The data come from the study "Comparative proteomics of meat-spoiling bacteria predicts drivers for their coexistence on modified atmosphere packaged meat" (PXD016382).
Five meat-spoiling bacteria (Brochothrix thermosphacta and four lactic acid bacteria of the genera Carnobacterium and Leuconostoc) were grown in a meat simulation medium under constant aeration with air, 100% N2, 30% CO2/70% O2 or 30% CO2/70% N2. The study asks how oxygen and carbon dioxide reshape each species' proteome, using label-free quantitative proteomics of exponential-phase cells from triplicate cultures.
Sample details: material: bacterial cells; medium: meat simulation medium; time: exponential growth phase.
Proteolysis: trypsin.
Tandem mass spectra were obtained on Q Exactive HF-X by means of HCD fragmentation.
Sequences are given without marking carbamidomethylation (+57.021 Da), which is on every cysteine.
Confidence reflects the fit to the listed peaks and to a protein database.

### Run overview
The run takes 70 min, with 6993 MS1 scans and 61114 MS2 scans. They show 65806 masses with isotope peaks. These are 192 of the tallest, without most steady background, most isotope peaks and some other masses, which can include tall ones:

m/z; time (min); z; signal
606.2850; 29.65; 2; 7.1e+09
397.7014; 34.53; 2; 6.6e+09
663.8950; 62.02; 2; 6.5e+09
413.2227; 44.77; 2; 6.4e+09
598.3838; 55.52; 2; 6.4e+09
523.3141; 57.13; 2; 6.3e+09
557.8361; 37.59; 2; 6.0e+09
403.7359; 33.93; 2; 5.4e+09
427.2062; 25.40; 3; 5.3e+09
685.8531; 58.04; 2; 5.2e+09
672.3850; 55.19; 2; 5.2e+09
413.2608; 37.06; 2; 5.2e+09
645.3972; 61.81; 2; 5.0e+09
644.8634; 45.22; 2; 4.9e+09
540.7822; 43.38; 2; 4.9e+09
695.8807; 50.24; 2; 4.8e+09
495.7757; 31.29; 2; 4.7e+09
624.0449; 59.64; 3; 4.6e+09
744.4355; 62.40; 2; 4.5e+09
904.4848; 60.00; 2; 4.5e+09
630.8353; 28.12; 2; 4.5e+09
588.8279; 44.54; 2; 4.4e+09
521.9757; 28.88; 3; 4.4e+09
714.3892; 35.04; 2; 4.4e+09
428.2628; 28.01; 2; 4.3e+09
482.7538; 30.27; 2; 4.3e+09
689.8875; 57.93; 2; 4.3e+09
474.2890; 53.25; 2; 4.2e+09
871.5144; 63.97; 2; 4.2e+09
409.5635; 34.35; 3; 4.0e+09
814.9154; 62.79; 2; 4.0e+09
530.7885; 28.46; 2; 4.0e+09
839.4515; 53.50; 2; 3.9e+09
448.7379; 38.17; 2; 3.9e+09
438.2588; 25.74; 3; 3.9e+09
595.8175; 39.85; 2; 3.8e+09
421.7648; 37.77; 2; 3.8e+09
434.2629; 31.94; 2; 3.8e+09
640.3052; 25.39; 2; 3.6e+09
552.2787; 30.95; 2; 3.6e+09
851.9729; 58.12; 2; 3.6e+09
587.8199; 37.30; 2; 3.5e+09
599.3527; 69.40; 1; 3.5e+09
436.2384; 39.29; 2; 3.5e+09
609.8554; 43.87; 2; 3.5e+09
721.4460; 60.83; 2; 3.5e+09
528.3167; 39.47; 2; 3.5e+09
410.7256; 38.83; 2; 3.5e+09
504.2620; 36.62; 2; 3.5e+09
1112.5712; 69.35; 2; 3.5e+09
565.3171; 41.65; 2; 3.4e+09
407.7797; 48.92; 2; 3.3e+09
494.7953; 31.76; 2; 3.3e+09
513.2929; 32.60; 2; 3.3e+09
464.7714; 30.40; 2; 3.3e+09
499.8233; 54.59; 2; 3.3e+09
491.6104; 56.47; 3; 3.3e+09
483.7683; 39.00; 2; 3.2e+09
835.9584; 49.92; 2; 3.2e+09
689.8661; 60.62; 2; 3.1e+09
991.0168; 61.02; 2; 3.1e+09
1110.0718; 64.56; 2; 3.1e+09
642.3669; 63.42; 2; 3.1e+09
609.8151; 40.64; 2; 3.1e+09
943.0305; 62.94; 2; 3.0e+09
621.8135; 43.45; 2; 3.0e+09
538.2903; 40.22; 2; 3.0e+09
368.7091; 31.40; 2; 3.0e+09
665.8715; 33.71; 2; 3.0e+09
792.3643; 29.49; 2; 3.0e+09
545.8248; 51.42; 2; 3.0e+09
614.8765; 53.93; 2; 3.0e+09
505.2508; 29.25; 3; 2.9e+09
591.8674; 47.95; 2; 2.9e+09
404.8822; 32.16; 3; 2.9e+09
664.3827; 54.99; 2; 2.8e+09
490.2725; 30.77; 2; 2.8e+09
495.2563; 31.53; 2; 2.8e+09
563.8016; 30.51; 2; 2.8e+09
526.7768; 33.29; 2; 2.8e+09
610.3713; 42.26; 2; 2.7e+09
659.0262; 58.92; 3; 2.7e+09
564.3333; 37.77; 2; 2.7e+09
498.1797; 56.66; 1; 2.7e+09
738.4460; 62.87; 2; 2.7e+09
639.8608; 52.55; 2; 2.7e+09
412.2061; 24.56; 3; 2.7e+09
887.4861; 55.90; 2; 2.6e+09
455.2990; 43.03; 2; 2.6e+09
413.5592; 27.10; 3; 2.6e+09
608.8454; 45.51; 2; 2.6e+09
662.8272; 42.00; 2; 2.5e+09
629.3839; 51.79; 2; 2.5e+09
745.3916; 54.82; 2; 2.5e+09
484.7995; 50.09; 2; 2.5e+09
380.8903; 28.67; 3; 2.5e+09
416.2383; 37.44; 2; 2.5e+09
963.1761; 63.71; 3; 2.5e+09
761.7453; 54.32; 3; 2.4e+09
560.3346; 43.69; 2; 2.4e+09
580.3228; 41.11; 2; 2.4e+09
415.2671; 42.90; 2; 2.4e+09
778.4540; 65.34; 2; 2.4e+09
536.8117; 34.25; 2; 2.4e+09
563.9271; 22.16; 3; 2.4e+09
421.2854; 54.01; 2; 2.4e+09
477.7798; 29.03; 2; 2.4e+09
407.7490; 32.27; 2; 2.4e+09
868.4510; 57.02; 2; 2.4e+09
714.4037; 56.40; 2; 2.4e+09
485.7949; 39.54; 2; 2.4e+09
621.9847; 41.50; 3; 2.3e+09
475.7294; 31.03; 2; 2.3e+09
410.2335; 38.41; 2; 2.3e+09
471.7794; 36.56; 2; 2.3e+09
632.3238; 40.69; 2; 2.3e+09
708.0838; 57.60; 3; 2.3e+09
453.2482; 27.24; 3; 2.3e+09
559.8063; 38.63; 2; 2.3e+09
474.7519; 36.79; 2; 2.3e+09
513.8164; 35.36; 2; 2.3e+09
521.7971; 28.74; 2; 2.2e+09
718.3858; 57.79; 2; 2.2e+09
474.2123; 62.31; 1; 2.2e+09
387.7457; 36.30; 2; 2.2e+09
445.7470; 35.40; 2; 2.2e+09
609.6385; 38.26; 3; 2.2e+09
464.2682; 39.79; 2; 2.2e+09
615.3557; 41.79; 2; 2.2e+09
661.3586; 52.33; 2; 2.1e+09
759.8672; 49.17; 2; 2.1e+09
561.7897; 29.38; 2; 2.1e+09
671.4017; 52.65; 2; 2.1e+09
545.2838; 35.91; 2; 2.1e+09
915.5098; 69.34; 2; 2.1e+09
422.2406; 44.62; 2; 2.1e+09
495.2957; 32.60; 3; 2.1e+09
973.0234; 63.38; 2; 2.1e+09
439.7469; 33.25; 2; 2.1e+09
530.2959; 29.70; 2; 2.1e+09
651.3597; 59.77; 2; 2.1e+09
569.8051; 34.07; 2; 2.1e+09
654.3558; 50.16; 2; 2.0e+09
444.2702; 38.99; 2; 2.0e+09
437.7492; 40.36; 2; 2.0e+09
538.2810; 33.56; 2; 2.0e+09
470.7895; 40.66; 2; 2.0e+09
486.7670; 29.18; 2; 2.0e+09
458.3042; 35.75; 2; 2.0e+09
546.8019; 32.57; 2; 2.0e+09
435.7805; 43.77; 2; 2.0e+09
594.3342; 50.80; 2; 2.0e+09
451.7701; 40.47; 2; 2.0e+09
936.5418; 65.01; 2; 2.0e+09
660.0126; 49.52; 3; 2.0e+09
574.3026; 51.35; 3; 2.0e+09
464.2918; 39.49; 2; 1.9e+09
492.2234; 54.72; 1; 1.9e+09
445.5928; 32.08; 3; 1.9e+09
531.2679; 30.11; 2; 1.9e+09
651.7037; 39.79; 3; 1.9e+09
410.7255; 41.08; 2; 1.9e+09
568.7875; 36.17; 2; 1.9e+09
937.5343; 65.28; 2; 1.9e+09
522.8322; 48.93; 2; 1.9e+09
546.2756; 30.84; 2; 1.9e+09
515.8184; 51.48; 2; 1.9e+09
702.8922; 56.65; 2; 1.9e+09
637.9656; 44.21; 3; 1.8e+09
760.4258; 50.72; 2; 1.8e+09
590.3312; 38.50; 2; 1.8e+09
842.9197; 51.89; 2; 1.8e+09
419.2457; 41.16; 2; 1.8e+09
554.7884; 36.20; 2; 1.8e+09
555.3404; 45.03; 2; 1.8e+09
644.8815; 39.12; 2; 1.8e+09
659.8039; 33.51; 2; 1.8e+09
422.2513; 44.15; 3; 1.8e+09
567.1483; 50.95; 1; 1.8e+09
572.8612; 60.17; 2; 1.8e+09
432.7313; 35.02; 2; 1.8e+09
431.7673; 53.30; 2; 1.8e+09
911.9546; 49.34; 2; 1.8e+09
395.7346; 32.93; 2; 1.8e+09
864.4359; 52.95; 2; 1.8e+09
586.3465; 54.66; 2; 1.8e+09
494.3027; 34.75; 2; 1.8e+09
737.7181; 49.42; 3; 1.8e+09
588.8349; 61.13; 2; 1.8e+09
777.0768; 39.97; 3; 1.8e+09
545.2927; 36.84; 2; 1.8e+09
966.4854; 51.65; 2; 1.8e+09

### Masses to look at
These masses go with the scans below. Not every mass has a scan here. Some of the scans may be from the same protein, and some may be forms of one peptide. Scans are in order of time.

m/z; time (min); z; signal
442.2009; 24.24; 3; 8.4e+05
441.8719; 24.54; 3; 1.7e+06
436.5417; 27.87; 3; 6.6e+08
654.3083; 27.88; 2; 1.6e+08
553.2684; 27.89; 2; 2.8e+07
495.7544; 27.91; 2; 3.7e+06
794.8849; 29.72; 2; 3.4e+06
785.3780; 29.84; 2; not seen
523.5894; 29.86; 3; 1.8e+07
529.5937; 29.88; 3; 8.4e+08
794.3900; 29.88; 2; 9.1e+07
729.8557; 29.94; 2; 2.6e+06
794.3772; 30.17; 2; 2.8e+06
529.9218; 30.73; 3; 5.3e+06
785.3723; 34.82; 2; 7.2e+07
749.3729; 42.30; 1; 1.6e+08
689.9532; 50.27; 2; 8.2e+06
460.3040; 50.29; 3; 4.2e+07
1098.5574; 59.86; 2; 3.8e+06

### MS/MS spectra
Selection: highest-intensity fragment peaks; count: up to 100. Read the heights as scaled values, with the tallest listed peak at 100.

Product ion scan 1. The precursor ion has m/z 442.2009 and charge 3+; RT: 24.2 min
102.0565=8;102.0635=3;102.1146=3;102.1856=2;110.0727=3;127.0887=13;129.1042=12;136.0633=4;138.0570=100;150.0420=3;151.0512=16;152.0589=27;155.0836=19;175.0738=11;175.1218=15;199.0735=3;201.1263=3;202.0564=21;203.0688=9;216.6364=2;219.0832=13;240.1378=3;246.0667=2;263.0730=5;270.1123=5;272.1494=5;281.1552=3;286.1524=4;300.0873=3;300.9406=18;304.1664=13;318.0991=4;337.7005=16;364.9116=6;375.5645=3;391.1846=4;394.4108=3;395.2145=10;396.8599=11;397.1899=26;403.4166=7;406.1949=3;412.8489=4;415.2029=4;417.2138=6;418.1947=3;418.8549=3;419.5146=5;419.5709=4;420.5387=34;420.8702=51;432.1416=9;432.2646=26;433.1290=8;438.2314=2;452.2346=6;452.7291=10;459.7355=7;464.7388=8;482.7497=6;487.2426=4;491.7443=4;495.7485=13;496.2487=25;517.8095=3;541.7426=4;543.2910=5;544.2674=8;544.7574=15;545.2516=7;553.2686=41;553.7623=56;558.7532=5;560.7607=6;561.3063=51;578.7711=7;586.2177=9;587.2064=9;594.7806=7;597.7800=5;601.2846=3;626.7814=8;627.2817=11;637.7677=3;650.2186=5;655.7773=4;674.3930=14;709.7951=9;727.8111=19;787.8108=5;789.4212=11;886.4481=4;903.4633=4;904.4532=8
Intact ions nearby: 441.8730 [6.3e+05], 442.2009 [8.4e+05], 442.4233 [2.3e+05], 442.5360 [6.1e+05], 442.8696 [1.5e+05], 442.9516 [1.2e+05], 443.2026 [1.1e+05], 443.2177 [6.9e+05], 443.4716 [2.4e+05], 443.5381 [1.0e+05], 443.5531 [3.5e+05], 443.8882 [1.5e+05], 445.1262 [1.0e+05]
Ion assignments:
175.12  y1 +R
304.17  y2 +E
432.26  y3 +K
216.64  y3++
561.31  y4 +E
281.16  y4++
674.39  y5 +I
337.70  y5++
789.42  y6 +D
395.21  y6++
904.45  y7 +N(deam)
452.73  y7++
496.25  y8++ +S
553.76  y9++ +D
627.28  y10++ +M(ox)
219.08  b2 +AM(ox)
286.15  y2-H2O
272.15  y4-H2O++
886.45  y7-H2O
487.24  y8-H2O++
544.76  y9-H2O++
545.25  y9-NH3++
155.08  b2-CH4SO
270.11  b3-CH4SO
587.21  b6-CH4SO
420.87  precursor-CH4SO+++
300.09  int(DSN(deam)-H2O)
318.10  int(DSN(deam))
433.13  int(DSN(deam)D)
102.06  E immonium
Best hit: AM(ox)DSN(deam)DIEKER, 0.95
Protein: Large ribosomal subunit assembly factor BipA (typA, A0A2R8A0V0)

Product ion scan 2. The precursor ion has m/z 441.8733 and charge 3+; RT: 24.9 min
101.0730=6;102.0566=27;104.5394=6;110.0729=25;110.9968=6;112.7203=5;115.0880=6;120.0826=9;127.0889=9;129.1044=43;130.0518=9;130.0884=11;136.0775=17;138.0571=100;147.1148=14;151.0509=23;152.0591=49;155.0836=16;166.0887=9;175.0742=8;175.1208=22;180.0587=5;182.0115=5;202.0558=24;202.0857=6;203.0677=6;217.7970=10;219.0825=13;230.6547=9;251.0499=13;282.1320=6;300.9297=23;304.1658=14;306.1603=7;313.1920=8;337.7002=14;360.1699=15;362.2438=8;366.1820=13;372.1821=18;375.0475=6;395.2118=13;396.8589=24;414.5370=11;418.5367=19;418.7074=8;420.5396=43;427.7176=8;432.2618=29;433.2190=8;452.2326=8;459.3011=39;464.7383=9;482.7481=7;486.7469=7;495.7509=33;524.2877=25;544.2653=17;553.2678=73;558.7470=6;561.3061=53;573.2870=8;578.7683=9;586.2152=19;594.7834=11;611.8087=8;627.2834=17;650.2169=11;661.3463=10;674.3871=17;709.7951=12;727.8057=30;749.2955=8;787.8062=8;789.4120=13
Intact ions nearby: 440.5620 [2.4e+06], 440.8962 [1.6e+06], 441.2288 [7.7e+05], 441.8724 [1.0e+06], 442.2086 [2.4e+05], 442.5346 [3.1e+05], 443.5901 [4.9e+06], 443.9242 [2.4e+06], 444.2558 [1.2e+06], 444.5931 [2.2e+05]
Relative to scan 1, this peptide measures about 0.98 Da lighter. The peaks in common include scan 1's y1, y2, y3, y4, y5, y5++, y6 and y6++. Shifted by that mass, divided by the ion's charge: that scan's y7++ to 452.23, y8++ to 495.75, y9++ to 553.27.
Ion assignments:
175.12  y1 +R
304.17  y2 +E
432.26  y3 +K
561.31  y4 +E
674.39  y5 +I
337.70  y5++
789.41  y6 +D
395.21  y6++
452.23  y7++ +N
495.75  y8++ +S
553.27  y9++ +D
219.08  b2 +AM(ox)
650.22  b6
486.75  y8-H2O++
544.27  y9-H2O++
155.08  b2-CH4SO
586.22  b6-CH4SO
420.54  precursor-CH4SO+++
102.06  E immonium
Best hit: AM(ox)DSNDIEKER, 0.99
Protein: Large ribosomal subunit assembly factor BipA (typA, A0A2R8A0V0)

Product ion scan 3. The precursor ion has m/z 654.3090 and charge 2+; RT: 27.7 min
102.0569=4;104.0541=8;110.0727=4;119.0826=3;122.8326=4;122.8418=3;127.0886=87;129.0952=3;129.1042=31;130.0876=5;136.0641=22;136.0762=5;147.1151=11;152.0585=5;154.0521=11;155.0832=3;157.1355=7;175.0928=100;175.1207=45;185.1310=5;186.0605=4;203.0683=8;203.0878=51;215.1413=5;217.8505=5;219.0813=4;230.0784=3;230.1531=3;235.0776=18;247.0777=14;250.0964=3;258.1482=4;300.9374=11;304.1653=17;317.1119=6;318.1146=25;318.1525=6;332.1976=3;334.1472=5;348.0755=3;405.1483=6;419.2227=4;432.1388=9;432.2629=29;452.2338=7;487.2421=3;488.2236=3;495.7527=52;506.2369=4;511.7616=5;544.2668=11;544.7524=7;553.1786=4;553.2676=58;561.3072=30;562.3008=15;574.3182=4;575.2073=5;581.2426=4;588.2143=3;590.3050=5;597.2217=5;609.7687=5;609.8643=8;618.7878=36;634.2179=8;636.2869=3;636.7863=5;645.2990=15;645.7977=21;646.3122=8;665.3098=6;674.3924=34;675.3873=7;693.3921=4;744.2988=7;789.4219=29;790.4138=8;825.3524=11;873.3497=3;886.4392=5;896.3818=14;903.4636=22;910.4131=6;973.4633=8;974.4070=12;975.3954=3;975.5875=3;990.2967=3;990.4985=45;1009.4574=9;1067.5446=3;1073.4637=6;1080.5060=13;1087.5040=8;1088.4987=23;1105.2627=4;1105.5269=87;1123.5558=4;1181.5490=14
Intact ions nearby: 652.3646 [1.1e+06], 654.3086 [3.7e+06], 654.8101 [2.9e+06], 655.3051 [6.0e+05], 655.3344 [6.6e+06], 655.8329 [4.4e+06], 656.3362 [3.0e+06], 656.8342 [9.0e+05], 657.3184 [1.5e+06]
Relative to scan 2, the neutral mass is about 15.99 Da lighter. Recurring here: scan 2's y2, y3, y4, y5, y6, y7++, y8++ and y9++. Shifted by that mass: that scan's b2 to 203.09, b6 to 634.22.
Ion assignments:
175.12  y1 +R
304.17  y2 +E
432.26  y3 +K
561.31  y4 +E
674.39  y5 +I
789.42  y6 +D
903.46  y7 +N
452.23  y7++
990.50  y8 +S
495.75  y8++
1105.53  y9 +D
553.27  y9++
618.79  y10++ +M
203.09  b2 +AM
318.11  b3 +D
405.15  b4 +S
634.22  b6 +ND
886.44  y7-NH3
973.46  y8-NH3
487.24  y8-NH3++
1088.50  y9-NH3
544.27  y9-H2O++
544.75  y9-NH3++
175.09  a2
645.30  precursor-H2O++
645.80  precursor-NH3++
203.07  int(DS)
219.08  int(MD-CO)
230.08  int(ND)
230.15  int(EK-CO)
247.08  int(MD)
258.15  int(EK)
317.11  int(DSN)
432.14  int(DSND)
102.06  E immonium
104.05  M immonium
Best hit: AMDSNDIEKER, 0.99
Protein: Large ribosomal subunit assembly factor BipA (typA, A0A2R8A0V0)
Another precursor seems to contribute: SM(ox)VTEYGM(ox)SDR (2+, m/z 654.28): b2 235.08, b3 334.15, y5 581.24, y7 873.35, y8 974.41, y9 1073.46

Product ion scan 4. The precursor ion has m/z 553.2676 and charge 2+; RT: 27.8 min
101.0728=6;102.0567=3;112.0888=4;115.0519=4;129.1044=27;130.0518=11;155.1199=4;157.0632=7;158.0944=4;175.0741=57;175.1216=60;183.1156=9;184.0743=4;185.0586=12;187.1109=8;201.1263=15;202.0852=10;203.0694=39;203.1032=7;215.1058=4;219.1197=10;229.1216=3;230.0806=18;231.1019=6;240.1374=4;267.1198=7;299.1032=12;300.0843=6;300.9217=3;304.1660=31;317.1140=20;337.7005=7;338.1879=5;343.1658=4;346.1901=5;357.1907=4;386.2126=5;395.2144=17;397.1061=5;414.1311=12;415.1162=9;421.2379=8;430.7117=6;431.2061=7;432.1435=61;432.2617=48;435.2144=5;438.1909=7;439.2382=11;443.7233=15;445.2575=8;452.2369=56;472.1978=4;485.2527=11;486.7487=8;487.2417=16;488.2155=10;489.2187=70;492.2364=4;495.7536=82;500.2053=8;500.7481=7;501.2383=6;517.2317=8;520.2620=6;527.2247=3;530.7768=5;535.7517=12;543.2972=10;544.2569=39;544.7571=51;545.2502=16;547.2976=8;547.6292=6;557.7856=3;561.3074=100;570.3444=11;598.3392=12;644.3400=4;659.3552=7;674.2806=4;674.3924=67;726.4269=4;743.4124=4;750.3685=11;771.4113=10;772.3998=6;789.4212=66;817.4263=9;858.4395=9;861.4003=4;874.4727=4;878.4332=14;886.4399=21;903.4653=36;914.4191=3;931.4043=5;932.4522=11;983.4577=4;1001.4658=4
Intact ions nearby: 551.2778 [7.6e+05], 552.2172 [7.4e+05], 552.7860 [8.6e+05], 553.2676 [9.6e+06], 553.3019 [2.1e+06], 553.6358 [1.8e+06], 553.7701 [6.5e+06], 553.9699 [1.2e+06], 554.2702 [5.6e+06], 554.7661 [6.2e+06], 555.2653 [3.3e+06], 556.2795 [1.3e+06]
Relative to scan 3, this peptide measures about 202.08 Da lighter. The two peak together, so the shorter may have broken off the longer in the ion source. The peaks in common include scan 3's y2, y3, y4, y5, y6, y7, y7++ and y8++. Moved by the same mass: scan 3's b4 to 203.07 (b2 here), b6 to 432.14 (b4 here).
Ion assignments:
175.12  y1 +R
304.17  y2 +E
432.26  y3 +K
561.31  y4 +E
674.39  y5 +I
337.70  y5++
789.42  y6 +D
395.21  y6++
903.47  y7 +N
452.24  y7++
495.75  y8++ +S
203.07  b2 +DS
317.11  b3 +N
432.14  b4 +D
158.09  y1-NH3
543.30  y4-H2O
771.41  y6-H2O
772.40  y6-NH3
386.21  y6-H2O++
886.44  y7-NH3
443.72  y7-NH3++
486.75  y8-H2O++
487.24  y8-NH3++
185.06  b2-H2O
299.10  b3-H2O
300.08  b3-NH3
414.13  b4-H2O
415.12  b4-NH3
175.07  a2
544.26  precursor-H2O++
544.76  precursor-NH3++
184.07  int(SN-H2O)
201.13  int(DI-CO)
202.09  int(SN)
229.12  int(DI)
230.08  int(ND)
343.17  int(NDI)
102.06  E immonium
112.09  R-NH3 immonium
Best hit: DSNDIEKER, 0.99
Protein: Large ribosomal subunit assembly factor BipA (typA, A0A2R8A0V0)

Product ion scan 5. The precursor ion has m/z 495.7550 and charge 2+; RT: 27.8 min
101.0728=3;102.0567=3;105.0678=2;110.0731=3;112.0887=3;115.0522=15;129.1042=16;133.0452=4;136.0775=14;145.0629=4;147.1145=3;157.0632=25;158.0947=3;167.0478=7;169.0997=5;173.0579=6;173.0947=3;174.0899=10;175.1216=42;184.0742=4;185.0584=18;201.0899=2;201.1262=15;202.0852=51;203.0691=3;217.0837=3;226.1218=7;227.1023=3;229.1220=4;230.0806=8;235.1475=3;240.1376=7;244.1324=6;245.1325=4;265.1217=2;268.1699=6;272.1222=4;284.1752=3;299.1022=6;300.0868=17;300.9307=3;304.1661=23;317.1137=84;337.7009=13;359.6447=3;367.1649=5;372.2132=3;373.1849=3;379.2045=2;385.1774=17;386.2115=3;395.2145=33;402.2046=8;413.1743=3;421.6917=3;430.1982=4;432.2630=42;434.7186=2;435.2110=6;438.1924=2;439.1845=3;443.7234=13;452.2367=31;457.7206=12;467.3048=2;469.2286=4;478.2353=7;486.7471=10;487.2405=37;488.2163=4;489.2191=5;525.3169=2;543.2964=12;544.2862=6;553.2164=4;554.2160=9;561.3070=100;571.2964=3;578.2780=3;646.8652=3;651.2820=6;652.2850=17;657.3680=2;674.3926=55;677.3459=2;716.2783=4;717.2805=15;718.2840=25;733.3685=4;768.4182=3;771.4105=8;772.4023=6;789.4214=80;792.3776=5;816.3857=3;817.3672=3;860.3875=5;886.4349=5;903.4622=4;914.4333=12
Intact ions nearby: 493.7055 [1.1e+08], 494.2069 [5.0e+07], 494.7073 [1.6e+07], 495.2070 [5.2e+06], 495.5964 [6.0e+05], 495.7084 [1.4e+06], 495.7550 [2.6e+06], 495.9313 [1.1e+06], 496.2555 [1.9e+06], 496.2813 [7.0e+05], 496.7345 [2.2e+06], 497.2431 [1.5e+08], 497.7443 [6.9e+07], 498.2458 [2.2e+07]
Relative to scan 4, this peptide measures about 115.03 Da lighter. The two peak together, so the shorter may have broken off the longer in the ion source. Recurring here: scan 4's y3, y4, y5, y5++, y6, y6++, y7 and y7++. Shifted by that mass: that scan's b3 to 202.09 (b2 here), b4 to 317.11 (b3 here).
Ion assignments:
175.12  y1 +R
304.17  y2 +E
432.26  y3 +K
561.31  y4 +E
674.39  y5 +I
337.70  y5++
789.42  y6 +D
395.21  y6++
903.46  y7 +N
452.24  y7++
202.09  b2 +SN
317.11  b3 +D
430.20  b4 +I
816.39  b7 +EKE
158.09  y1-NH3
543.30  y4-H2O
544.29  y4-NH3
657.37  y5-NH3
771.41  y6-H2O
772.40  y6-NH3
386.21  y6-H2O++
886.43  y7-NH3
443.72  y7-NH3++
184.07  b2-H2O
185.06  b2-NH3
299.10  b3-H2O
300.09  b3-NH3
413.17  b4-NH3
174.09  a2
402.20  a4
486.75  precursor-H2O++
487.24  precursor-NH3++
201.13  int(DI-CO)
229.12  int(DI)
230.08  int(ND)
102.06  E immonium
112.09  R-NH3 immonium
Best hit: SNDIEKER, 0.99
Protein: Large ribosomal subunit assembly factor BipA (typA, A0A2R8A0V0)

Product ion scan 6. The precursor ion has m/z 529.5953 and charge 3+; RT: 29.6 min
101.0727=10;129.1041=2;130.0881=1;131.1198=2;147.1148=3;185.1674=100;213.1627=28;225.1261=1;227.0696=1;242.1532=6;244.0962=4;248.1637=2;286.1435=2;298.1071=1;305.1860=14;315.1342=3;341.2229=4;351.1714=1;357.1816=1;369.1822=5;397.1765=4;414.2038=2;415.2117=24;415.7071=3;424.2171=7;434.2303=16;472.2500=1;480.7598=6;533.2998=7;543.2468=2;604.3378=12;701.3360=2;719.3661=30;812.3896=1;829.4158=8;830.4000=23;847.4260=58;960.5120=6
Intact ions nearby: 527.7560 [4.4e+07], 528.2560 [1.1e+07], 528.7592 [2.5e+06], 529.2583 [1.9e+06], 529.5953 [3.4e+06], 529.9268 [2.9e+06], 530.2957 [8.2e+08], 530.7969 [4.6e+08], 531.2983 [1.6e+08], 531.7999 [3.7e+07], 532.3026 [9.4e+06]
Ion assignments:
357.18  y3-H2O
101.07  a1
Best hit: QSSTLDSHNELAER, 0.60; EANVESFVM(ox)ISTDK selected as M+1, 0.10; another sequence or form, 0.30
Protein: Large ribosomal subunit assembly factor BipA (typA, A0A2R8A0V0), if the peptide is right

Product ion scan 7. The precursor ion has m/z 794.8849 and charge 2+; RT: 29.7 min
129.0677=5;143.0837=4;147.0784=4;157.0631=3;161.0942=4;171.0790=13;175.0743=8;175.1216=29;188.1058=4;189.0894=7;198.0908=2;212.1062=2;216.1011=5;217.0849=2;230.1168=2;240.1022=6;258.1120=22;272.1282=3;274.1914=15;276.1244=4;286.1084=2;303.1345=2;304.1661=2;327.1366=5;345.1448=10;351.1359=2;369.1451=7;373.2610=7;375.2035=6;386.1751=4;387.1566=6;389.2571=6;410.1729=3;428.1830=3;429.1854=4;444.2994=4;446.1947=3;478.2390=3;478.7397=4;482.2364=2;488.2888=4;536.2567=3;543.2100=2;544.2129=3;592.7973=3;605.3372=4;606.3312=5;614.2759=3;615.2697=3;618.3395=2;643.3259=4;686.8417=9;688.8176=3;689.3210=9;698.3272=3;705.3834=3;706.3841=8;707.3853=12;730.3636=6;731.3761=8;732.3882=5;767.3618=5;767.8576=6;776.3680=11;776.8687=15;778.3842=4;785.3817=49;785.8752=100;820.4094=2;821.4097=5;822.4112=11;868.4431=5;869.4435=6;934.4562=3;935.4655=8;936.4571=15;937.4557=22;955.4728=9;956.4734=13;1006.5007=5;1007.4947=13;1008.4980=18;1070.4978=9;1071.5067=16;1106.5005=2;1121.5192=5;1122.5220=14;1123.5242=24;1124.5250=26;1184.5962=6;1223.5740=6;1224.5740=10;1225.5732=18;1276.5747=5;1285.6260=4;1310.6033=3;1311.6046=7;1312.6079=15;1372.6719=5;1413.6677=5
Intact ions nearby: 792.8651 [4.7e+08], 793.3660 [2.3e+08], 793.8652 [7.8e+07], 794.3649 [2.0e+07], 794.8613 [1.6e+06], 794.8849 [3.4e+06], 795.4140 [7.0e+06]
Ion assignments:
175.12  y1 +R
304.17  y2 +E
375.20  y3 +A
488.29  y4 +L
731.38  y6 +NE
868.44  y7 +H
955.47  y8 +S
478.24  y8++
1070.50  y9 +D
216.10  b2 +QS
303.13  b3 +S
937.46  y8-H2O
198.09  b2-H2O
286.11  b3-NH3
386.18  b4-H2O
387.16  b4-NH3
615.27  b6-NH3
188.11  a2
478.74  y8++ 13C
869.44  y7 13C
956.47  y8 13C
1071.51  y9 13C
Best hit: QSSTLDSHNELAER selected as M+2, 0.90
Protein: Large ribosomal subunit assembly factor BipA (typA, A0A2R8A0V0)

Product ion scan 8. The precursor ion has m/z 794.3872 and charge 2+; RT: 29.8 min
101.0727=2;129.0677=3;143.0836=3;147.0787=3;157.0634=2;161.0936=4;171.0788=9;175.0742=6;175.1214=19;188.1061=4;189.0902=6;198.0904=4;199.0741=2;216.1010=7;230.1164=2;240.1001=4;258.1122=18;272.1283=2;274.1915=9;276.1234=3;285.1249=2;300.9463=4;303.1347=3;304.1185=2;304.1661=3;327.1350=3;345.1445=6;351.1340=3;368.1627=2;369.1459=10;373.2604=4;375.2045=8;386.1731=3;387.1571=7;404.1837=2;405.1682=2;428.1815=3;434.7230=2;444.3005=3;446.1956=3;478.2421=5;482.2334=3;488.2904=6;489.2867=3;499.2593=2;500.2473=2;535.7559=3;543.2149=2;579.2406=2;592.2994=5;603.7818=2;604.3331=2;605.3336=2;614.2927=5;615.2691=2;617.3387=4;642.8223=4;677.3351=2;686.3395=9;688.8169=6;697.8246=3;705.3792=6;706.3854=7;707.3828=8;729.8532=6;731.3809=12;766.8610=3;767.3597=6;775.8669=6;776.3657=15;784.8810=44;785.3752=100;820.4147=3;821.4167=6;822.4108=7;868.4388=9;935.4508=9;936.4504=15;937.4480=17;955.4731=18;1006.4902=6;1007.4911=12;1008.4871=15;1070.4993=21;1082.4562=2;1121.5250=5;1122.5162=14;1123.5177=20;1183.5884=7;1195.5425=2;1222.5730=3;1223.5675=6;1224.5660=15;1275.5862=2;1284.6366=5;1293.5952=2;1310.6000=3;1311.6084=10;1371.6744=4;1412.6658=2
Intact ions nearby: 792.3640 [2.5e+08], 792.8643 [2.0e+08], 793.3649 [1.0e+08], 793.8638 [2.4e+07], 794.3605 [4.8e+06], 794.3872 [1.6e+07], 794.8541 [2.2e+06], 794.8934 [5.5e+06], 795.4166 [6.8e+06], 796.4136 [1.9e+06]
Ion assignments:
175.12  y1 +R
304.17  y2 +E
375.20  y3 +A
488.29  y4 +L
617.34  y5 +E
731.38  y6 +N
868.44  y7 +H
434.72  y7++
955.47  y8 +S
478.24  y8++
1070.50  y9 +D
535.76  y9++
1183.59  y10 +L
592.30  y10++
1284.64  y11 +T
642.82  y11++
1371.67  y12 +S
686.34  y12++
729.85  y13++ +S
216.10  b2 +QS
303.13  b3 +S
404.18  b4 +T
677.34  y12-H2O++
198.09  b2-H2O
199.07  b2-NH3
285.12  b3-H2O
386.17  b4-H2O
387.16  b4-NH3
499.26  b5-H2O
500.25  b5-NH3
614.29  b6-H2O
615.27  b6-NH3
1082.46  b10-NH3
1195.54  b11-NH3
697.82  b13-H2O++
101.07  a1
188.11  a2
784.88  precursor-H2O++
785.38  precursor-NH3++
147.08  int(SS-CO)
157.06  int(SS-H2O)
161.09  int(ST-CO)
171.08  int(ST-H2O)
175.07  int(SS)
189.09  int(ST)
258.11  int(SST-H2O)
276.12  int(SST)
Best hit: QSSTLDSHNELAER selected as M+1, 0.99
Protein: Large ribosomal subunit assembly factor BipA (typA, A0A2R8A0V0)

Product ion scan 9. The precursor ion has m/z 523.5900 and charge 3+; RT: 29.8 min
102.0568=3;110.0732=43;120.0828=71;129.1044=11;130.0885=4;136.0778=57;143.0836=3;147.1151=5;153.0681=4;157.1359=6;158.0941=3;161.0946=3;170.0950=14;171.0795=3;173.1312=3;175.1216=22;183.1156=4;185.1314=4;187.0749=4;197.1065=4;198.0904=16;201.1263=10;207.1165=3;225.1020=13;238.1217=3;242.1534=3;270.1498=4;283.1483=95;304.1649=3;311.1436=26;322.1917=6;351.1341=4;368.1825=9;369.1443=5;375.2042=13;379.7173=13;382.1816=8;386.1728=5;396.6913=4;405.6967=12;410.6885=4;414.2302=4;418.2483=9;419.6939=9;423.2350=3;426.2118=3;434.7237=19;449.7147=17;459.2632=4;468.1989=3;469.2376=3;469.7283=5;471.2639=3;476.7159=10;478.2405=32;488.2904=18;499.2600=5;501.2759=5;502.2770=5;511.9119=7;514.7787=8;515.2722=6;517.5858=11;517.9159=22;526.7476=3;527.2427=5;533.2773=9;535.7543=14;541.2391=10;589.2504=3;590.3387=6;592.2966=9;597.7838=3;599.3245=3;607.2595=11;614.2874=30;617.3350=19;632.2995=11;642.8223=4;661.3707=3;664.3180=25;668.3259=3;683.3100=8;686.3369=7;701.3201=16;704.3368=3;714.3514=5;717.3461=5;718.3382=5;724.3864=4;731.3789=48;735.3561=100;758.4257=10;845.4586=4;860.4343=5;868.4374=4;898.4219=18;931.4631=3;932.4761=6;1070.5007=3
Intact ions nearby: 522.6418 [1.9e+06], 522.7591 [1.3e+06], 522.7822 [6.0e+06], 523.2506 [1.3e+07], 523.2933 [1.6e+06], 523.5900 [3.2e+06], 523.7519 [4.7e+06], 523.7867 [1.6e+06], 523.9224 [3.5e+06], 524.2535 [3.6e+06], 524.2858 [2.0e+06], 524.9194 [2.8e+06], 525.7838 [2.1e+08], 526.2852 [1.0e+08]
Ion assignments:
175.12  y1 +R
304.16  y2 +E
375.20  y3 +A
488.29  y4 +L
617.34  y5 +E
731.38  y6 +N
868.44  y7 +H
434.72  y7++
478.24  y8++ +S
1070.50  y9 +D
535.75  y9++
592.30  y10++ +L
642.82  y11++ +T
686.34  y12++ +S
198.09  b2 +QS(-h2o)
386.17  b4 +ST
499.26  b5 +L
614.29  b6 +D
701.32  b7 +S
419.69  b8++ +H
476.72  b9++ +N
541.24  b10++ +E
597.78  b11++ +L
158.09  y1-NH3
471.26  y4-NH3
599.32  y5-H2O
714.35  y6-NH3
426.21  y7-NH3++
469.24  y8-H2O++
469.73  y8-NH3++
526.75  y9-H2O++
527.24  y9-NH3++
369.14  b4-NH3
683.31  b7-H2O
410.69  b8-H2O++
468.20  b9-NH3++
170.10  a2
517.59  precursor-H2O+++
517.92  precursor-NH3+++
102.06  E immonium
110.07  H immonium
Best hit: QS(-h2o)STLDSHNELAER, 0.80; QSS(-h2o)TLDSHNELAER, 0.05; another sequence or form, 0.15
Protein: Large ribosomal subunit assembly factor BipA (typA, A0A2R8A0V0)

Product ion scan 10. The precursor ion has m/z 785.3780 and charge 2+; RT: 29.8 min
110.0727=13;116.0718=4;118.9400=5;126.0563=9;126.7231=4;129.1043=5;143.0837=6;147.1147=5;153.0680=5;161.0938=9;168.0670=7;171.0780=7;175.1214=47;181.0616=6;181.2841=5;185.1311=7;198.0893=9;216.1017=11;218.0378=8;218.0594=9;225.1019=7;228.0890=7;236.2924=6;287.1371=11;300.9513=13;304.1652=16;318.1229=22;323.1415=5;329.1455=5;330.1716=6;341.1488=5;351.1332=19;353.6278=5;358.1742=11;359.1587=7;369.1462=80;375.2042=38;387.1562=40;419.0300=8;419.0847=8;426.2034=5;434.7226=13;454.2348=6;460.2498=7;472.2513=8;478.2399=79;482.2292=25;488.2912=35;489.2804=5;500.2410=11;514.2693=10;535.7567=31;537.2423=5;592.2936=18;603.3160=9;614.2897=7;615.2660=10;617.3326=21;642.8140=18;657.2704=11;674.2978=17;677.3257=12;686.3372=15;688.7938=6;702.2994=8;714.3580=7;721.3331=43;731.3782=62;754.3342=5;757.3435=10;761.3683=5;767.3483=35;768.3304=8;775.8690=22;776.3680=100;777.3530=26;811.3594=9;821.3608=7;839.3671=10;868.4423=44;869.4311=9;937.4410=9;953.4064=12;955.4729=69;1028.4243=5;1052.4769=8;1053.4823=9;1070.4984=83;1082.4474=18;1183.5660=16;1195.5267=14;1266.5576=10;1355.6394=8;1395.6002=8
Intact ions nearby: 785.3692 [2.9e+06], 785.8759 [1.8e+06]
Ion assignments:
175.12  y1 +R
304.17  y2 +E
375.20  y3 +A
488.29  y4 +L
617.33  y5 +E
731.38  y6 +N
868.44  y7 +H
434.72  y7++
955.47  y8 +S
478.24  y8++
1070.50  y9 +D
535.76  y9++
1183.57  y10 +L
592.29  y10++
642.81  y11++ +T
686.34  y12++ +S
387.16  b4
500.24  b5 +L
615.27  b6 +D
702.30  b7 +S
839.37  b8 +H
953.41  b9 +N
1082.45  b10 +E
1195.53  b11 +L
1266.56  b12 +A
1395.60  b13 +E
287.14  y2-NH3
358.17  y3-NH3
714.36  y6-NH3
426.20  y7-NH3++
937.44  y8-H2O
1052.48  y9-H2O
1053.48  y9-NH3
677.33  y12-H2O++
721.33  y13-NH3++
181.06  b2-H2O
369.15  b4-H2O
482.23  b5-H2O
821.36  b8-H2O
171.08  a2
359.16  a4
776.37  precursor-H2O++
185.13  int(LA)
225.10  int(SH)
330.17  int(TLD)
110.07  H immonium
Best hit: (pyro)-QSSTLDSHNELAER, 0.90
Protein: Large ribosomal subunit assembly factor BipA (typA, A0A2R8A0V0)

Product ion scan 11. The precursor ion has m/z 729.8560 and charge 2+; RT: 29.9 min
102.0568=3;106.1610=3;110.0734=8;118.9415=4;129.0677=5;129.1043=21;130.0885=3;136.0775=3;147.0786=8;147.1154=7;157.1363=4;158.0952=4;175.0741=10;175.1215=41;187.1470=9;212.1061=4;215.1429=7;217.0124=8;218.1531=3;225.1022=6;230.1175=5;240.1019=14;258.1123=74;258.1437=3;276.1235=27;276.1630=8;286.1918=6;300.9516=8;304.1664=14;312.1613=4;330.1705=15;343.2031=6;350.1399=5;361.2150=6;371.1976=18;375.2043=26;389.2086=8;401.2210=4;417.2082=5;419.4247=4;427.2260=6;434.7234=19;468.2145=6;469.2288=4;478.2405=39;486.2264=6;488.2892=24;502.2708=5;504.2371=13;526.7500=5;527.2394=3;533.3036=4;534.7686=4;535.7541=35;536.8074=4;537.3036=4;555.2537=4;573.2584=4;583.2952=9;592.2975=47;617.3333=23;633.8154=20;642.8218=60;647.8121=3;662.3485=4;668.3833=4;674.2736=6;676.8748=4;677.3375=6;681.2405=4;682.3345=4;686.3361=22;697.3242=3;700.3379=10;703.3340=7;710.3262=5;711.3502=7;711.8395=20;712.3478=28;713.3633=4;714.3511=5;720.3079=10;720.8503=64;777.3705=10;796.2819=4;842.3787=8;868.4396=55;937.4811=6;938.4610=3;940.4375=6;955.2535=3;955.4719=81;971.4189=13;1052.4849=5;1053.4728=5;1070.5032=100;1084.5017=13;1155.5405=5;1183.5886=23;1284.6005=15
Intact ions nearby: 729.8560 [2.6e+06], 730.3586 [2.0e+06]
Compared with scan 10, the neutral mass is about 111.04 Da lighter. Recurring here: scan 10's y8, y8++, y9, y9++, y10, y10++, y11++ and y12++. Shifted by that mass: scan 10's b9 to 842.38 (b8 here), b10 to 971.42 (b9 here), b11 to 1084.50 (b10 here).
Ion assignments:
175.12  y1 +R
304.17  y2 +E
375.20  y3 +A
488.29  y4 +L
617.33  y5 +E
868.44  y7 +HN
434.72  y7++
955.47  y8 +S
478.24  y8++
1070.50  y9 +D
535.75  y9++
1183.59  y10 +L
592.30  y10++
642.82  y11++ +T
686.34  y12++ +S
175.07  b2 +SS
276.12  b3 +T
389.21  b4 +L
504.24  b5 +D
842.38  b8 +SHN
971.42  b9 +E
1084.50  b10 +L
1155.54  b11 +A
158.10  y1-NH3
713.36  y6-H2O
714.35  y6-NH3
1052.48  y9-H2O
1053.47  y9-NH3
526.75  y9-H2O++
527.24  y9-NH3++
583.30  y10-H2O++
633.82  y11-H2O++
677.34  y12-H2O++
258.11  b3-H2O
371.20  b4-H2O
486.23  b5-H2O
573.26  b6-H2O
710.33  b7-H2O
147.08  a2
361.22  a4
720.85  precursor-H2O++
187.15  int(TL-CO)
215.14  int(TL)
225.10  int(SH)
312.16  int(TLD-H2O)
330.17  int(TLD)
102.06  E immonium
110.07  H immonium
Best hit: SSTLDSHNELAER, 0.99
Protein: Large ribosomal subunit assembly factor BipA (typA, A0A2R8A0V0)

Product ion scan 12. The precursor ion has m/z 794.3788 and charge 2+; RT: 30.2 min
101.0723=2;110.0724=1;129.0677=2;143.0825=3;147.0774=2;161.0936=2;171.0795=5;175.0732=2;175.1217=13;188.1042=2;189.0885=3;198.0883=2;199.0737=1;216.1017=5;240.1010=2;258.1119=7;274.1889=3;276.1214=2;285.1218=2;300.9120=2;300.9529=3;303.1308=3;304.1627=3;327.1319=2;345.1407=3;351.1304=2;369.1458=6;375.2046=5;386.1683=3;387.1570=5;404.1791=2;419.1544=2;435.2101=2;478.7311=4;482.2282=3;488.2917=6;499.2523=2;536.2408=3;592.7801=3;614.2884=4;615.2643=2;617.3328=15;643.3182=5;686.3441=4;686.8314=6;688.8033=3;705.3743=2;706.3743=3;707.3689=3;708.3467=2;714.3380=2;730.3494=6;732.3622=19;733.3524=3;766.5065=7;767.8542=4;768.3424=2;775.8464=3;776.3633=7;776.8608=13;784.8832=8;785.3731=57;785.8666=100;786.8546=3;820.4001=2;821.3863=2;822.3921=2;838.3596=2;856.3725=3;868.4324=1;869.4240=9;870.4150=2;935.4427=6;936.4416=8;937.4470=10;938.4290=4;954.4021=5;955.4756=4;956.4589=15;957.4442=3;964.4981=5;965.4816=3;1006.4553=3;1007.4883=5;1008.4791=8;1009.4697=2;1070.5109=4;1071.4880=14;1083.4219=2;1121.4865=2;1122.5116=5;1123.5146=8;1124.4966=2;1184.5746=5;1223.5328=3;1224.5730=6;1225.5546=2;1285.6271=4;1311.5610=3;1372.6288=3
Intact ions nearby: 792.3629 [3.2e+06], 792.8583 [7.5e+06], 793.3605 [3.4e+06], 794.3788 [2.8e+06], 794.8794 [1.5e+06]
Relative to scan 10, the neutral mass is about 18.00 Da heavier. The peaks in common include scan 10's y1, y2, y3, y4 and y5.
Ion assignments:
175.12  y1 +R
304.16  y2 +E
375.20  y3 +A
488.29  y4 +L
617.33  y5 +E
732.36  y6 +N(deam)
869.42  y7 +H
435.21  y7++
956.46  y8 +S
478.73  y8++
1071.49  y9 +D
536.24  y9++
1184.57  y10 +L
592.78  y10++
1285.63  y11 +T
643.32  y11++
1372.63  y12 +S
686.83  y12++
730.35  y13++ +S
216.10  b2 +QS
303.13  b3 +S
404.18  b4 +T
714.34  y6-H2O
938.43  y8-H2O
198.09  b2-H2O
199.07  b2-NH3
285.12  b3-H2O
386.17  b4-H2O
387.16  b4-NH3
499.25  b5-H2O
614.29  b6-H2O
615.26  b6-NH3
954.40  b9-NH3
1083.42  b10-NH3
101.07  a1
188.10  a2
785.37  precursor-H2O++
785.87  precursor-NH3++
147.08  int(SS-CO)
161.09  int(ST-CO)
171.08  int(ST-H2O)
175.07  int(SS)
189.09  int(ST)
258.11  int(SST-H2O)
276.12  int(SST)
110.07  H immonium
Best hit: QSSTLDSHN(deam)ELAER, 0.99
Protein: Large ribosomal subunit assembly factor BipA (typA, A0A2R8A0V0)

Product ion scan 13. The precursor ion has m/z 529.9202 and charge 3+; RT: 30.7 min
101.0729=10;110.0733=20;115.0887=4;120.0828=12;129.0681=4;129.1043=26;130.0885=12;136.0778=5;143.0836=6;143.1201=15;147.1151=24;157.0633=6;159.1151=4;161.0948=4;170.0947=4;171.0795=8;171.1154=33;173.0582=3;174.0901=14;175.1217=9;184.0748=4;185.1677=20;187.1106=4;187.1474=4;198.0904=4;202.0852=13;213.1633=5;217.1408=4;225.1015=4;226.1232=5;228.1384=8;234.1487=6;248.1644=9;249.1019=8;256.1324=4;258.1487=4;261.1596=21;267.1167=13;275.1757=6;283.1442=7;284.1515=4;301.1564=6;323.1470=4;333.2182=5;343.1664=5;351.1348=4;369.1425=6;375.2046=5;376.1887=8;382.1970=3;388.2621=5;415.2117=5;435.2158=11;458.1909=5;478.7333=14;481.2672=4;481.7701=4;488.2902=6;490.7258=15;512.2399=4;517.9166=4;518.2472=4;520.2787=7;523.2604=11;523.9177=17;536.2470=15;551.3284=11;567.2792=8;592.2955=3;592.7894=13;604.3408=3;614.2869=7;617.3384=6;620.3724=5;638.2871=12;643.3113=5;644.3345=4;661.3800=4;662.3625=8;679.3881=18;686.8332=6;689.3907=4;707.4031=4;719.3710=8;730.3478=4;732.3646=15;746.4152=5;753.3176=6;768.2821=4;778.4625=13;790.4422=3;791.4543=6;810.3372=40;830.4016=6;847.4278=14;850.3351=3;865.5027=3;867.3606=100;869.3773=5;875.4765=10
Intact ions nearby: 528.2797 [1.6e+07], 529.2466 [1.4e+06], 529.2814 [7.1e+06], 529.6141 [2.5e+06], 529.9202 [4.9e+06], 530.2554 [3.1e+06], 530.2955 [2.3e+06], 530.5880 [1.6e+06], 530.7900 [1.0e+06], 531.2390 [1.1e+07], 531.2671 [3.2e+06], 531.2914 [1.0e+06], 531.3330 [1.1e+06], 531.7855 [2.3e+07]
The same neutral mass as scan 12, at another charge. Recurring here: scan 12's y6, y7++, y8++, y9++, y10++, y11++, y12++ and y13++.
Ion assignments:
175.12  y1 +R
375.20  y3 +AE
488.29  y4 +L
617.34  y5 +E
732.36  y6 +N(deam)
435.22  y7++ +H
478.73  y8++ +S
536.25  y9++ +D
592.79  y10++ +L
643.31  y11++ +T
686.83  y12++ +S
730.35  y13++ +S
198.09  b2-H2O
614.29  b6-H2O
101.07  a1
523.92  precursor-H2O+++
110.07  H immonium
Best hit: QSSTLDSHN(deam)ELAER, 0.99
Protein: Large ribosomal subunit assembly factor BipA (typA, A0A2R8A0V0)

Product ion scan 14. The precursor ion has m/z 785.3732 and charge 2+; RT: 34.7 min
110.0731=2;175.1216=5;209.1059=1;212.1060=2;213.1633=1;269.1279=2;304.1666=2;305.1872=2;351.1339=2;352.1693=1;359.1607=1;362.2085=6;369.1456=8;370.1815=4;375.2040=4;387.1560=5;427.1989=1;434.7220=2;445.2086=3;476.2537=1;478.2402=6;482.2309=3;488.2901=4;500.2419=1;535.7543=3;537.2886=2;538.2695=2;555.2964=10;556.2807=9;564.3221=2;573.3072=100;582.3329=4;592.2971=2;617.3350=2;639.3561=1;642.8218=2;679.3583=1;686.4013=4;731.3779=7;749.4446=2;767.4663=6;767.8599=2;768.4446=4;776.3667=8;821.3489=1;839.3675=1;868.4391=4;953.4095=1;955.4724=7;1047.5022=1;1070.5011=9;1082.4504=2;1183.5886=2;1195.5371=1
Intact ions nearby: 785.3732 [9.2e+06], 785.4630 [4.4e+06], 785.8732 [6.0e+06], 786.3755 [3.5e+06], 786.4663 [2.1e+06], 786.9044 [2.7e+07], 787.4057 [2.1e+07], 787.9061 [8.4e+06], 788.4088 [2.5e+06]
Same precursor as scan 10, but 5 min later. Recurring here: scan 10's y7++, y8, y8++, y9, y9++, y10, y10++ and y11++.
Ion assignments:
175.12  y1 +R
304.17  y2 +E
375.20  y3 +A
488.29  y4 +L
617.34  y5 +E
731.38  y6 +N
868.44  y7 +H
434.72  y7++
955.47  y8 +S
478.24  y8++
1070.50  y9 +D
535.75  y9++
1183.59  y10 +L
592.30  y10++
642.82  y11++ +T
387.16  b4
500.24  b5 +L
839.37  b8 +DSH
953.41  b9 +N
1082.45  b10 +E
1195.54  b11 +L
369.15  b4-H2O
482.23  b5-H2O
821.35  b8-H2O
359.16  a4
776.37  precursor-H2O++
110.07  H immonium
Best hit: (pyro)-QSSTLDSHNELAER, 0.99
Protein: Large ribosomal subunit assembly factor BipA (typA, A0A2R8A0V0)

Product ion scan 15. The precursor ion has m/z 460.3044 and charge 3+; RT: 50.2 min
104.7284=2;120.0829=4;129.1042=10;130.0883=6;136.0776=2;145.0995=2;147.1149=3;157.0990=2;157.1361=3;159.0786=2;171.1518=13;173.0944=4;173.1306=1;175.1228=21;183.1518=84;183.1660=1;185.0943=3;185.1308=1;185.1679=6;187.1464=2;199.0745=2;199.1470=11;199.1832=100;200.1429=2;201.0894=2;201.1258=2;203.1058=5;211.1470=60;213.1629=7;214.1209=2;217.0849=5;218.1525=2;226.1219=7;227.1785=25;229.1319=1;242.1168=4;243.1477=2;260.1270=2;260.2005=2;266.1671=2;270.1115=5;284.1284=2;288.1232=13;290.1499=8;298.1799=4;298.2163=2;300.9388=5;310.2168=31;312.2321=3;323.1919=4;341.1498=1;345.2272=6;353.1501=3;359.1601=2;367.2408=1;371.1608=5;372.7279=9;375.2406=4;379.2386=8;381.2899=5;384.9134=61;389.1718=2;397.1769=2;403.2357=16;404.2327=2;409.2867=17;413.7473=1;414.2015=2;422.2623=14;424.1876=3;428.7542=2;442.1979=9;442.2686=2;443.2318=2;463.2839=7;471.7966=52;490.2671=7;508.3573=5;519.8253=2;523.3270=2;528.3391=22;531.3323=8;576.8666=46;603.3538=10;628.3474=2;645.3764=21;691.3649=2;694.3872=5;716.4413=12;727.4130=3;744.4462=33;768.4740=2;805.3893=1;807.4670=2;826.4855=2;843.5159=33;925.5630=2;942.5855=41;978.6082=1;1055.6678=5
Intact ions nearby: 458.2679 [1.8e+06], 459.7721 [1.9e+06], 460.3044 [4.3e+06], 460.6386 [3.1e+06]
Ion assignments:
175.12  y1 +R
290.15  y2 +D
403.24  y3 +I
531.33  y4 +K
266.17  y4++
645.38  y5 +N
323.19  y5++
744.45  y6 +V
372.73  y6++
843.52  y7 +V
422.26  y7++
942.59  y8 +V
471.80  y8++
1055.67  y9 +I
528.34  y9++
576.87  y10++ +P
384.91  y10+++
227.18  b2 +LI
628.35  y5-NH3
727.41  y6-NH3
826.49  y7-NH3
413.75  y7-NH3++
925.56  y8-NH3
463.28  y8-NH3++
519.83  y9-NH3++
199.18  a2
171.15  int(VV-CO)
183.15  int(IP-CO)
185.17  int(IV-CO)
199.15  int(VV)
211.15  int(IP)
213.16  int(IV)
214.12  int(VN)
243.15  int(NK)
298.22  int(VVV)
310.22  int(PIV)
312.23  int(IVV)
409.29  int(PIVV)
508.36  int(PIVVV)
Best hit: LIPIVVVNKIDR, 0.99
Protein: Large ribosomal subunit assembly factor BipA (typA, A0A2R8A0V0)

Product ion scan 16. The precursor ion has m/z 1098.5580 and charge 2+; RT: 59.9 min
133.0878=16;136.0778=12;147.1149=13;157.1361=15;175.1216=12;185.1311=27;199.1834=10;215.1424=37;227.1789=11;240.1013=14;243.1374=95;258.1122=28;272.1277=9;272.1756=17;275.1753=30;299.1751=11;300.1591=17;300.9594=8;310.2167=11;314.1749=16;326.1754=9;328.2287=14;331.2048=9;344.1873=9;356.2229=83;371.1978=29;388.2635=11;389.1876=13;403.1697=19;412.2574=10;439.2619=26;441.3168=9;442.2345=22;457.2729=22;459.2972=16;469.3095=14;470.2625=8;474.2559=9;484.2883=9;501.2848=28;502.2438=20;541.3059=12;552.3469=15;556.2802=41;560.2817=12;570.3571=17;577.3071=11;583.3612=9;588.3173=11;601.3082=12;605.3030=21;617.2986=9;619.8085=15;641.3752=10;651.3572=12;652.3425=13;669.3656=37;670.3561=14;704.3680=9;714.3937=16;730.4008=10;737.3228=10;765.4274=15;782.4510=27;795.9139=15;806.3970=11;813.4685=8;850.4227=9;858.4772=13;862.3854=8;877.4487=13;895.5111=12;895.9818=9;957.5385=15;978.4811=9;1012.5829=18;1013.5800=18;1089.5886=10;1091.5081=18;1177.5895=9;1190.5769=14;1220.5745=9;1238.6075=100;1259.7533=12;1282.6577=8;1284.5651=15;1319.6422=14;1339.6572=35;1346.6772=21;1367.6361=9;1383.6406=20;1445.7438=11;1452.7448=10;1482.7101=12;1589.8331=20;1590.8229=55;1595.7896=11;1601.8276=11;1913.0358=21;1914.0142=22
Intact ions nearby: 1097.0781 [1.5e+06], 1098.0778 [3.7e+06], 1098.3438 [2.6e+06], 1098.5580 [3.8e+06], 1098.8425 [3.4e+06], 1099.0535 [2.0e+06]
Ion assignments:
175.12  y1 +R
501.28  y4 +PQT
806.40  y7 +GTM(ox)
1284.57  y11
1383.64  y12 +V
1482.71  y13 +V
1595.79  y14 +L
403.17  b4
502.24  b5 +V
601.31  b6 +V
714.39  b7 +L
813.47  b8 +V
1220.57  y11-CH4SO
1319.64  y12-CH4SO
136.08  Y immonium
Best hit: MVDGVVLVVDAYEGTM(ox)PQTR, 0.90
Protein: Large ribosomal subunit assembly factor BipA (typA, A0A2R8A0V0)
Another precursor seems to contribute: ALEQYPFEQMVENGVAIGAK (2+, m/z 1097.57): y1 147.11, b2 185.13, y3 275.18, b3 314.17, y4 388.26, b4 442.23, y5 459.30, b5 605.30, y9 858.48

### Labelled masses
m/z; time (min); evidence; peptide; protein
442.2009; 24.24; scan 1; AM(ox)DSN(deam)DIEKER; typA
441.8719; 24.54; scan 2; AM(ox)DSNDIEKER; typA
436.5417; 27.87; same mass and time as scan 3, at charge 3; AMDSNDIEKER; typA
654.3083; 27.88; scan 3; AMDSNDIEKER; typA
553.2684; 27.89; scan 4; DSNDIEKER; typA
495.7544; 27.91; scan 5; SNDIEKER; typA
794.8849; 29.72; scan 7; QSSTLDSHNELAER selected as M+2; typA
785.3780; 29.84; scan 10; (pyro)-QSSTLDSHNELAER; typA
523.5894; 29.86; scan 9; QS(-h2o)STLDSHNELAER (site uncertain); typA
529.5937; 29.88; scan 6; QSSTLDSHNELAER (uncertain); typA, if the peptide is right
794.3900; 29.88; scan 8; QSSTLDSHNELAER selected as M+1; typA
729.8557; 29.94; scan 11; SSTLDSHNELAER; typA
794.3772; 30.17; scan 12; QSSTLDSHN(deam)ELAER; typA
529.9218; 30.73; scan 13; QSSTLDSHN(deam)ELAER; typA
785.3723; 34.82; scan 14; (pyro)-QSSTLDSHNELAER; typA
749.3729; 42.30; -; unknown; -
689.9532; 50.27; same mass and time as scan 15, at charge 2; LIPIVVVNKIDR; typA
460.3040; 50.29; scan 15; LIPIVVVNKIDR; typA
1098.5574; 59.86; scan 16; MVDGVVLVVDAYEGTM(ox)PQTR; typA

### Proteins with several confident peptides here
- Scans 1, 2, 3, 4, 5, 7, 8, 9, 10, 11, 12, 13, 14, 15 and 16: 7 peptides of Large ribosomal subunit assembly factor BipA (typA, A0A2R8A0V0). These scans cover residues 30-54, 93-112 and 123-134 of its 614 residues. Scan 6 may belong here too.